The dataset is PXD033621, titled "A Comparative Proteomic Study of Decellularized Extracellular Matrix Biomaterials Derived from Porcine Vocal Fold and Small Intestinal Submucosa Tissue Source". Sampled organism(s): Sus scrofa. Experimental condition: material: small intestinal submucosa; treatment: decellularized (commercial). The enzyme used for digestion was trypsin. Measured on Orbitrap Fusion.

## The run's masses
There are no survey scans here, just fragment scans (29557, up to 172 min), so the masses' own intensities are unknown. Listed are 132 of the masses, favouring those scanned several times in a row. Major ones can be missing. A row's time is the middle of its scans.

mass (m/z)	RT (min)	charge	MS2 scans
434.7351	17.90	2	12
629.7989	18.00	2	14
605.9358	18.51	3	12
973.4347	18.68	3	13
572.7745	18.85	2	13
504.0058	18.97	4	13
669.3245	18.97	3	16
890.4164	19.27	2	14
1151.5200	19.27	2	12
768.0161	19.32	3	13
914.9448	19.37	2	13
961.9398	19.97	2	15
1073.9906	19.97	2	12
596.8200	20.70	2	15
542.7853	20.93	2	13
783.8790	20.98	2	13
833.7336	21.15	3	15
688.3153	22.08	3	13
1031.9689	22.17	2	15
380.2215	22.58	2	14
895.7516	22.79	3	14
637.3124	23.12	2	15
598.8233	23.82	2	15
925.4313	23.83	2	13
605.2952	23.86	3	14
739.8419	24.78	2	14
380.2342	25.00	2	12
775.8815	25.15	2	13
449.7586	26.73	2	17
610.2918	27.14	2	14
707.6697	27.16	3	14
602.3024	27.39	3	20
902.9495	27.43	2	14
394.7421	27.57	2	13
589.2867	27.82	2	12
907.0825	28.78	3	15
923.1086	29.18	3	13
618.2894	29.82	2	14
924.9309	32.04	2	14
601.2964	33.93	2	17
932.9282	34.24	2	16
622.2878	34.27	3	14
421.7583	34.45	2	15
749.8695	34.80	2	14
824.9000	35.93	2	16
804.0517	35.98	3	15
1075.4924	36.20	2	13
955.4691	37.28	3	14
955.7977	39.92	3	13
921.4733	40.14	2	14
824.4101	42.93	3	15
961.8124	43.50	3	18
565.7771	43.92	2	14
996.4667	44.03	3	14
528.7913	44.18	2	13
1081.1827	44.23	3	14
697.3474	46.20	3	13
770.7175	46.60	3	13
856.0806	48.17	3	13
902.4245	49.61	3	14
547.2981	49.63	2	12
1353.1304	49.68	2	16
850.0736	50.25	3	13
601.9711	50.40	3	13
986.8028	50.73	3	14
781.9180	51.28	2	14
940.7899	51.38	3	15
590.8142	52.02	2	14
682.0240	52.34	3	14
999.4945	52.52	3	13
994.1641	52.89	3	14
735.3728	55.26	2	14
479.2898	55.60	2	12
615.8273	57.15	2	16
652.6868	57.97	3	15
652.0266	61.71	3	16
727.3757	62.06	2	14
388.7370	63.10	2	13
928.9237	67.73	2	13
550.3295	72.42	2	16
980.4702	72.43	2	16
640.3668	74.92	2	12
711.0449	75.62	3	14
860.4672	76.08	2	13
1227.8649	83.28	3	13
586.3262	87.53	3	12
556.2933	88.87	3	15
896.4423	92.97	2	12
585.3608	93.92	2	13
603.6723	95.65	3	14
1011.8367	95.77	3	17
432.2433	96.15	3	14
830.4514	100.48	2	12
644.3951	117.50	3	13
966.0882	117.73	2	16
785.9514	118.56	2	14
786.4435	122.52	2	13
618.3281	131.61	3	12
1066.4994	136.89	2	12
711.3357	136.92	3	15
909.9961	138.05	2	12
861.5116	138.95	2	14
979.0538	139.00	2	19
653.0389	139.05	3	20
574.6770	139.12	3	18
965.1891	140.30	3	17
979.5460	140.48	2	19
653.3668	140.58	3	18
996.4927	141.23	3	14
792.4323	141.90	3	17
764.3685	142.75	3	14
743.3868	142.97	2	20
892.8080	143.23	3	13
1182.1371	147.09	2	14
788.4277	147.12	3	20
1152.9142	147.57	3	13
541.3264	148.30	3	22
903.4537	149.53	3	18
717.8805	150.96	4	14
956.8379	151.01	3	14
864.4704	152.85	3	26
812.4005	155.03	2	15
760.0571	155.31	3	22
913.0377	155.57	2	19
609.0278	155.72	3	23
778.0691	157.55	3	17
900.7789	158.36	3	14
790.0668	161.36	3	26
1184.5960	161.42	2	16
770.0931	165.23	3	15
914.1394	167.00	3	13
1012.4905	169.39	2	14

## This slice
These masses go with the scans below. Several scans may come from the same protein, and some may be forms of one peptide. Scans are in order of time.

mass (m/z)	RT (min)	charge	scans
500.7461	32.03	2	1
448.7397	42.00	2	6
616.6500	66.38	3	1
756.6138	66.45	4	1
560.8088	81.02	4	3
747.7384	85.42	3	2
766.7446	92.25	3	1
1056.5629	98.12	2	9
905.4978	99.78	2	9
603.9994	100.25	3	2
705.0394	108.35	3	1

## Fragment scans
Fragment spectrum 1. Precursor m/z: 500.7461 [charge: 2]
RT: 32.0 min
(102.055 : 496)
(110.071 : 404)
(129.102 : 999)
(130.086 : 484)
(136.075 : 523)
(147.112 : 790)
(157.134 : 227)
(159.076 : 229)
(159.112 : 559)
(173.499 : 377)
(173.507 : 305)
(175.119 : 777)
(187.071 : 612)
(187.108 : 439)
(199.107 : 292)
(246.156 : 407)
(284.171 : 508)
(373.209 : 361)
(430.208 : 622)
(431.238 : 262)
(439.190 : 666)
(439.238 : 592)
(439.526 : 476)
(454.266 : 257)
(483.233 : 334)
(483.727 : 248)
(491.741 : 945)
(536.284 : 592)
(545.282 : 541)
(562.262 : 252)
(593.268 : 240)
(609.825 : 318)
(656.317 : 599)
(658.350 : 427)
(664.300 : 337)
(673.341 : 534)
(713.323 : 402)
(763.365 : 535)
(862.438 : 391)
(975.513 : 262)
Leading candidate: [Formyl]-LGEQNFHK
Confidence: 90%
Alternative assignments: nothing close
Peak labels: 102.055 immonium E; 110.071 immonium H; 129.102 y1-H2O; 130.086 y1-NH3; 147.112 y1; 199.107 b2; 284.171 y2; 430.208 y7++; 431.238 y3; 491.741 parent-H2O++; 545.282 y4; 656.317 y5-NH3; 673.341 y5

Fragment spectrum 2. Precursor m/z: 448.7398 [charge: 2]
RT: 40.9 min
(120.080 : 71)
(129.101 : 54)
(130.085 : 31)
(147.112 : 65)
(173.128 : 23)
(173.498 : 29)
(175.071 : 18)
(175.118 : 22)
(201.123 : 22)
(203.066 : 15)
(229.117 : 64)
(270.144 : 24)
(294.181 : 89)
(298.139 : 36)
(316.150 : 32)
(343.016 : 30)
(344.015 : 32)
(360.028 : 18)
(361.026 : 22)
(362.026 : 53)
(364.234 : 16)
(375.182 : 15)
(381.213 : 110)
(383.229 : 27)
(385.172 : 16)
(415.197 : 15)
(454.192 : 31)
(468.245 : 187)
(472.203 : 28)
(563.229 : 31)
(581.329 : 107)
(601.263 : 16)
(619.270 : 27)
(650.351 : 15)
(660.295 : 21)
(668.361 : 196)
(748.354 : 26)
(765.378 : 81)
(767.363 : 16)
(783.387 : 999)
Leading candidate: IDSLSSFK
Confidence: 99%
Alternative assignments: nothing close
Peak labels: 120.080 immonium F; 129.101 y1-H2O; 130.085 y1-NH3; 147.112 y1; 175.071 SS internal; 201.123 a2; 203.066 DS internal; 229.117 b2; 294.181 y2; 298.139 b3-H2O; 316.150 b3; 381.213 y3; 468.245 y4; 581.329 y5; 650.351 y6-H2O; 668.361 y6; 765.378 y7-H2O; 783.387 y7

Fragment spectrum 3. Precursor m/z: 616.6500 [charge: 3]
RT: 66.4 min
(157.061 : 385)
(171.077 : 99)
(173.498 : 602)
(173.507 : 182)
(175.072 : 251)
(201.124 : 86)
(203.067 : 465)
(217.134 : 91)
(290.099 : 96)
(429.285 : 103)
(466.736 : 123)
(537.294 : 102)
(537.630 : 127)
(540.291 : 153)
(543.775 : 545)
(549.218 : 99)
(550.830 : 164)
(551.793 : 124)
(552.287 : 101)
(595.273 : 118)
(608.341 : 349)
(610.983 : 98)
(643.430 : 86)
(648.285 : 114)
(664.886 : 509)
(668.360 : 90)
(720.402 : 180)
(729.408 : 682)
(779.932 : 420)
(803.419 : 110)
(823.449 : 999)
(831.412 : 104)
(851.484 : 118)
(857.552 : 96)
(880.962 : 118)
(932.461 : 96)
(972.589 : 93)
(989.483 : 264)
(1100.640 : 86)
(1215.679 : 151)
Leading candidate: SDSTEIDQDTINRIIK
Confidence: 99%
Alternative assignments: nothing close
Peak labels: 175.072 a2; 203.067 b2; 290.099 b3; 429.285 y7++; 550.830 y9++; 608.341 y10++; 610.983 parent-NH3+++; 643.430 y5; 664.886 y11++; 720.402 y12-H2O++; 729.408 y12++; 779.932 y13++; 823.449 y14++; 880.962 y15++; 972.589 y8; 1215.679 y10

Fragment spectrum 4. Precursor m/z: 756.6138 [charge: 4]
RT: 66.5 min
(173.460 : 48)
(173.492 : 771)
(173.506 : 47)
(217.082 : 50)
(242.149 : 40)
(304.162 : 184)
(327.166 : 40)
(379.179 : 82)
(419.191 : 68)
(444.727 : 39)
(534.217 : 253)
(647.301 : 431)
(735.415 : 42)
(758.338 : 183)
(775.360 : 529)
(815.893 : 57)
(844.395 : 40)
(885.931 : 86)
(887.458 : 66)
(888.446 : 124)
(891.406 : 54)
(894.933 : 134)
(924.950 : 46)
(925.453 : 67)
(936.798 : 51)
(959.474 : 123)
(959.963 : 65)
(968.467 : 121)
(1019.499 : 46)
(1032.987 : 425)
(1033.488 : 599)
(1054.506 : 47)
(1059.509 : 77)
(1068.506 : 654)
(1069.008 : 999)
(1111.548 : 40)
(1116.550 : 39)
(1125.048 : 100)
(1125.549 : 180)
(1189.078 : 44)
Leading candidate: SETGTRVGVVQYSHEGTFEAIQLDDER
Confidence: 99%
Alternative assignments: nothing close
Peak labels: 217.082 b2; 242.149 IQ internal; 304.162 y2; 379.179 y6-H2O++; 419.191 y3; 444.727 y7++; 534.217 y4; 647.301 y5; 758.338 y6-NH3; 775.360 y6; 815.893 b15++; 885.931 b17-H2O++; 887.458 b9; 888.446 y7; 894.933 b17++; 959.474 y8; 959.963 b18-NH3++; 968.467 b18++; 1032.987 b19++; 1033.488 b19++ isotope; 1059.509 b20-H2O++; 1068.506 b20++; 1069.008 y18++; 1125.048 b21++; 1125.549 b21++ isotope; 1189.078 b22++

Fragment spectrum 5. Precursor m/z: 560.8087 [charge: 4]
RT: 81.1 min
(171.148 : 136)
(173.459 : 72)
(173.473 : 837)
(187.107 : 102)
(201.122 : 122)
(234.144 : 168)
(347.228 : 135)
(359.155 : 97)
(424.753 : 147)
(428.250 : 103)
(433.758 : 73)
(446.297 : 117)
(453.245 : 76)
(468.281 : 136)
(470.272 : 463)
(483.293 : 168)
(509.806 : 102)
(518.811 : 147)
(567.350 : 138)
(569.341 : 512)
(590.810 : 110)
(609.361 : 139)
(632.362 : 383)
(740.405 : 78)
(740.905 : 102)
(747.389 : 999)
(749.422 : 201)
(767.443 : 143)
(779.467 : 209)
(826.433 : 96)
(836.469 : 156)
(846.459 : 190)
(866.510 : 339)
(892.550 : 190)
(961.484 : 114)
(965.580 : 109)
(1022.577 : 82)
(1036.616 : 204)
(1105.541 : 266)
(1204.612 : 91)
Leading candidate: KQNVVPTVVAVGSDVDADVLSK
Confidence: 99%
Alternative assignments: nothing close
Peak labels: 201.122 TV internal; 234.144 y2; 347.228 y3; 359.155 VGSD internal; 424.753 b8-H2O++; 433.758 b8++; 446.297 y4; 453.245 b4-NH3; 468.281 PTVVA internal; 470.272 b4; 483.293 b9++; 509.806 b10-H2O++; 518.811 b10++; 567.350 PTVVAV internal; 569.341 b5; 632.362 y6; 747.389 y7; 767.443 b7; 846.459 y8; 866.510 b8; 961.484 y9; 965.580 b9; 1036.616 b10; 1105.541 y11; 1204.612 y12

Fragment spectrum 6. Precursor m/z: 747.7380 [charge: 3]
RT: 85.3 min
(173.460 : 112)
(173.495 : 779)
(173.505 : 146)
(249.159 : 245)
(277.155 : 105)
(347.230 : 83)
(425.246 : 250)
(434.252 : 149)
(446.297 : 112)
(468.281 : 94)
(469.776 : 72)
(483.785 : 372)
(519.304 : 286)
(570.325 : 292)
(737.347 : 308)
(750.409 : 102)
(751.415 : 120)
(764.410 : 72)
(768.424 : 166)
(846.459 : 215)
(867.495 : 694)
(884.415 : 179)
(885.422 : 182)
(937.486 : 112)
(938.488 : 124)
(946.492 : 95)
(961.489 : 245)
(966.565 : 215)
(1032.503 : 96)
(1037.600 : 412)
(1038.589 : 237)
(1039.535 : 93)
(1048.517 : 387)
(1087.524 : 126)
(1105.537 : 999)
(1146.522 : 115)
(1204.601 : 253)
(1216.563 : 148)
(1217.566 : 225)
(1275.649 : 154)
Relative to scan 5, this peptide measures about 0.99 Da heavier. Shared peaks include scan 5's y3, y4, y8, y9, y11 and y12. Moved by the same mass, divided by the ion's charge: that scan's b5 to 570.325, b7 to 768.424, b8 to 867.495, b8++ to 434.252, b9 to 966.565.
Leading candidate: KQN[Deamidated]VVPTVVAVGSDVDADVLSK
Confidence: 80%
Alternative assignments: KQ[Deamidated]NVVPTVVAVGSDVDADVLSK (15%)
The site of the modification is ambiguous.
Peak labels for the first candidate: 277.155 b5-NH3++; 347.230 y3; 425.246 b8-H2O++; 434.252 b8++; 446.297 y4; 468.281 PTVVA internal; 483.785 b9++; 519.304 b10++; 570.325 b5; 750.409 b7-H2O; 768.424 b7; 846.459 y8; 867.495 b8; 961.489 y9; 966.565 b9; 1037.600 b10; 1039.535 b21-NH3++; 1048.517 y10; 1087.524 y11-H2O; 1105.537 y11; 1204.601 y12; 1275.649 y13

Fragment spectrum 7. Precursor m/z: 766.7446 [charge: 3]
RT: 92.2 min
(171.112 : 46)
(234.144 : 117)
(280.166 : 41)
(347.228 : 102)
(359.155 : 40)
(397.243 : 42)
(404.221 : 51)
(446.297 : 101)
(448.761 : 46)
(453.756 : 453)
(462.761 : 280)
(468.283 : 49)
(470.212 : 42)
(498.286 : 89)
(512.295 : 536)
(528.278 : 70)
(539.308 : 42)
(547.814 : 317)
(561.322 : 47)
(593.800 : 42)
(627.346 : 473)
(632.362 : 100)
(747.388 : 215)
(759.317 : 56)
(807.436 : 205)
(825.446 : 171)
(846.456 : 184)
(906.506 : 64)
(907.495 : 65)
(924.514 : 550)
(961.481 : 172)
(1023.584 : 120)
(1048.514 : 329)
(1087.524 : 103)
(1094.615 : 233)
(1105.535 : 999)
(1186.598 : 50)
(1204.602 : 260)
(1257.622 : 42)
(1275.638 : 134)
Against scan 5, this peptide measures about 58.01 Da heavier. Recurring here: that scan's y3, y4, y6, y7, y8, y9, y11 and y12. Shifted by that mass, divided by the ion's charge: that scan's b4 to 528.278, b5 to 627.346, b7 to 825.446, b8 to 924.514, b8++ to 462.761.
Leading candidate: K[Carboxymethyl]QNVVPTVVAVGSDVDADVLSK
Confidence: 70%
Alternative assignments: nothing close
Peak labels: 171.112 VA internal; 234.144 y2; 347.228 y3; 359.155 VGSD internal; 397.243 VVPT internal; 404.221 b7-H2O++; 446.297 y4; 453.756 b8-H2O++; 462.761 b8++; 468.283 PTVVA internal; 512.295 b9++; 528.278 b4; 547.814 b10++; 561.322 y5; 593.800 y12-H2O++; 627.346 b5; 632.362 y6; 747.388 y7; 807.436 b7-H2O; 825.446 b7; 846.456 y8; 906.506 b8-H2O; 907.495 b8-NH3; 924.514 b8; 961.481 y9; 1023.584 b9; 1048.514 y10; 1087.524 y11-H2O; 1094.615 b10; 1105.535 y11; 1186.598 y12-H2O; 1204.602 y12; 1257.622 y13-H2O; 1275.638 y13

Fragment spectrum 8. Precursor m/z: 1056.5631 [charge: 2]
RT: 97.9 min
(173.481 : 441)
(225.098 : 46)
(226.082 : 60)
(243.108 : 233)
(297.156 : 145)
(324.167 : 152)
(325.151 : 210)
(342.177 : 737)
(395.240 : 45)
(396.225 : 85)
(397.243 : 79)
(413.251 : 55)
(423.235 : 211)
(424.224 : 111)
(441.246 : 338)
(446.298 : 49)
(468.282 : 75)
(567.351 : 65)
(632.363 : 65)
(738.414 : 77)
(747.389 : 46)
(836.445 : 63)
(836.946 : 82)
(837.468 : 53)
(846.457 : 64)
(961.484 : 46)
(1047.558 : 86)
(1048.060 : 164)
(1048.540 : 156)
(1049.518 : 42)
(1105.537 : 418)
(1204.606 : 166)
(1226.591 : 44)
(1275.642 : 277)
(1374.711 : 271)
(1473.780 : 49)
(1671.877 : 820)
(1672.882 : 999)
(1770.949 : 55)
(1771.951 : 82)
Against scan 5, the neutral mass is about 128.09 Da lighter. The peaks in common include scan 5's y4, y6, y7, y8, y9, y11 and y12. Shifted by that mass: that scan's b4 to 342.177 (b3 here), b5 to 441.246 (b4 here), b8 to 738.414 (b7 here).
Leading candidate: QNVVPTVVAVGSDVDADVLSK
Confidence: 99%
Alternative assignments: nothing close
Peak labels: 225.098 b2-H2O; 226.082 b2-NH3; 243.108 b2; 324.167 b3-H2O; 325.151 b3-NH3; 342.177 b3; 397.243 VVPT internal; 413.251 a4; 423.235 b4-H2O; 441.246 b4; 446.298 y4; 468.282 PTVVA internal; 567.351 PTVVAV internal; 632.363 y6; 738.414 b7; 747.389 y7; 836.445 y17++; 836.946 y17++ isotope; 846.457 y8; 961.484 y9; 1047.558 parent-H2O++; 1048.060 parent-H2O++ isotope; 1105.537 y11; 1204.606 y12; 1275.642 y13; 1374.711 y14; 1473.780 y15; 1671.877 y17; 1672.882 y17 isotope; 1770.949 y18; 1771.951 y18 isotope

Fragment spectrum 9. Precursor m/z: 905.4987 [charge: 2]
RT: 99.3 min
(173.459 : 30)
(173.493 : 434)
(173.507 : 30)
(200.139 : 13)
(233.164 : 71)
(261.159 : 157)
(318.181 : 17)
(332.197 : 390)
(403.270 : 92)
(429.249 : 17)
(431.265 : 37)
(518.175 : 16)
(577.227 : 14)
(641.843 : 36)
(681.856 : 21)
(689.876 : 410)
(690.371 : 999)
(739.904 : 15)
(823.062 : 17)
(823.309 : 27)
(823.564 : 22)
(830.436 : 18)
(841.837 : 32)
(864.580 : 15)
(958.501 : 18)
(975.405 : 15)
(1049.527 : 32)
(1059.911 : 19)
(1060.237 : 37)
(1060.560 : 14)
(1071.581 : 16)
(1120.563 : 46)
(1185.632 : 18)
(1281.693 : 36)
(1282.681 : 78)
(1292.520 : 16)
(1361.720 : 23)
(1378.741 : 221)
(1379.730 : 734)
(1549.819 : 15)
Leading candidate: LFAVPPNLQLN[Deamidated]EQGLR
Confidence: 70%
Alternative assignments: LFAVPPNLQLNEQ[Deamidated]GLR (20%)
The site of the modification is ambiguous.
Peak labels for the first candidate: 233.164 a2; 261.159 b2; 318.181 FAV internal; 332.197 b3; 403.270 a4; 431.265 b4; 641.843 y11++; 681.856 y12-NH3++; 690.371 y12++; 739.904 y13++; 830.436 y7; 958.501 y8; 1071.581 y9; 1185.632 y10; 1282.681 y11; 1361.720 y12-H2O; 1379.730 y12; 1549.819 y14

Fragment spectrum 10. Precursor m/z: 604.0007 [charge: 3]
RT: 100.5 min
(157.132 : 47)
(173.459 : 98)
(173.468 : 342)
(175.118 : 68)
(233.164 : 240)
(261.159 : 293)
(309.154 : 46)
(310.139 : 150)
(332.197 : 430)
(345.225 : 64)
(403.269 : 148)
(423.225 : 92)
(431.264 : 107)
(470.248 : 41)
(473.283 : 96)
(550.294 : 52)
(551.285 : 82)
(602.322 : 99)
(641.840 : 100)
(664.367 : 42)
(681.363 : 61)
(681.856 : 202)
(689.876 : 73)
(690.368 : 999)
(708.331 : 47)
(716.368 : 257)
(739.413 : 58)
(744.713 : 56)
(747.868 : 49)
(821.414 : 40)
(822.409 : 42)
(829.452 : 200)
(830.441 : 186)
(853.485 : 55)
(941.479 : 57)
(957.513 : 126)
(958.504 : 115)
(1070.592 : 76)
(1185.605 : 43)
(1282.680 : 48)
Leading candidate: LFAVPPN[Deamidated]LQLNEQGLR
Confidence: 95%
Alternative assignments: nothing close
Peak labels: 175.118 y1; 233.164 a2; 261.159 b2; 310.139 PPN[Deamidated] internal; 332.197 b3; 345.225 y3; 403.269 a4; 423.225 PPN[Deamidated]L internal; 431.264 b4; 470.248 y8-H2O++; 473.283 y4; 551.285 PPN[Deamidated]LQ internal; 602.322 y5; 641.840 y11++; 664.367 PPN[Deamidated]LQL internal; 681.363 y12-H2O++; 681.856 y12-NH3++; 690.368 y12++; 716.368 y6; 829.452 y7; 853.485 b8; 957.513 y8; 1070.592 y9; 1282.680 y11

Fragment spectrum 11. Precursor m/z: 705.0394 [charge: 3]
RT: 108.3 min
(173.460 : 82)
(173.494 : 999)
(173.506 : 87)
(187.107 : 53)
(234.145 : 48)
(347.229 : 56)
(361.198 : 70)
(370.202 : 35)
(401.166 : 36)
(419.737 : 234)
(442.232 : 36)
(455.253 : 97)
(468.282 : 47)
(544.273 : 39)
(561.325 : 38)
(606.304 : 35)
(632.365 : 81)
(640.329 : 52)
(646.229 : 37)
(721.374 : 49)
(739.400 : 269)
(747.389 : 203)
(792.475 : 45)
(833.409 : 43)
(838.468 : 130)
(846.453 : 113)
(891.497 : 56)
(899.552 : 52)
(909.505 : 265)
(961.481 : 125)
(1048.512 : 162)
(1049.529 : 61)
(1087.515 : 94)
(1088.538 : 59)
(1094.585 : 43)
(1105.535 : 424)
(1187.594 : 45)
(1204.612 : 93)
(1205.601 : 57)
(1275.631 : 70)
Relative to scan 8, the neutral mass is about 0.98 Da heavier. The peaks in common include that scan's y6, y7, y8, y9, y11, y12 and y13. Shifted by that mass: scan 8's b4 to 442.232, b7 to 739.400.
Leading candidate: QN[Deamidated]VVPTVVAVGSDVDADVLSK
Confidence: 70%
Alternative assignments: Q[Deamidated]NVVPTVVAVGSDVDADVLSK (25%)
The site of the modification is ambiguous.
Peak labels for the first candidate: 234.145 y2; 347.229 y3; 401.166 DVDA internal; 442.232 b4; 468.282 PTVVA internal; 544.273 y11-H2O++; 561.325 y5; 632.365 y6; 640.329 b6; 739.400 b7; 747.389 y7; 838.468 b8; 846.453 y8; 891.497 b9-H2O; 909.505 b9; 961.481 y9; 1048.512 y10; 1087.515 y11-H2O; 1105.535 y11; 1187.594 y12-NH3; 1204.612 y12; 1275.631 y13

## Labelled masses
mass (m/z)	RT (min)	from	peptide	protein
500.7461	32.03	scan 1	[Formyl]-LGEQNFHK	Collagen alpha-2(VI) chain (A0A480W6C8)
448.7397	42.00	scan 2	IDSLSSFK	Collagen alpha-2(VI) chain (A0A480W6C8)
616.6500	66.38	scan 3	SDSTEIDQDTINRIIK	Collagen alpha-2(VI) chain (A0A480W6C8)
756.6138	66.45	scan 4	SETGTRVGVVQYSHEGTFEAIQLDDER	Collagen alpha-2(VI) chain (A0A480W6C8)
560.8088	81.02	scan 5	KQNVVPTVVAVGSDVDADVLSK	Collagen alpha-2(VI) chain (A0A480W6C8)
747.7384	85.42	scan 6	KQN[Deamidated]VVPTVVAVGSDVDADVLSK (site uncertain)	Collagen alpha-2(VI) chain (A0A480W6C8)
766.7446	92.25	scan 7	K[Carboxymethyl]QNVVPTVVAVGSDVDADVLSK (uncertain)	Collagen alpha-2(VI) chain (A0A480W6C8), if the peptide is right
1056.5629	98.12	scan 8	QNVVPTVVAVGSDVDADVLSK	Collagen alpha-2(VI) chain (A0A480W6C8)
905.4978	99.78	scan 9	LFAVPPNLQLN[Deamidated]EQGLR (site uncertain)	Collagen alpha-2(VI) chain (A0A480W6C8)
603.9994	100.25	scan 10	LFAVPPN[Deamidated]LQLNEQGLR	Collagen alpha-2(VI) chain (A0A480W6C8)
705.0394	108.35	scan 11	QN[Deamidated]VVPTVVAVGSDVDADVLSK (site uncertain)	Collagen alpha-2(VI) chain (A0A480W6C8)

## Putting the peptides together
- Scans 1, 2, 3, 4, 5, 6, 8, 9, 10 and 11: 7 peptides of Collagen alpha-2(VI) chain (A0A480W6C8). These scans cover residues 195-210, 229-244, 662-696, 852-859 and 974-995 of its 1027 residues. Scan 7 may belong here too.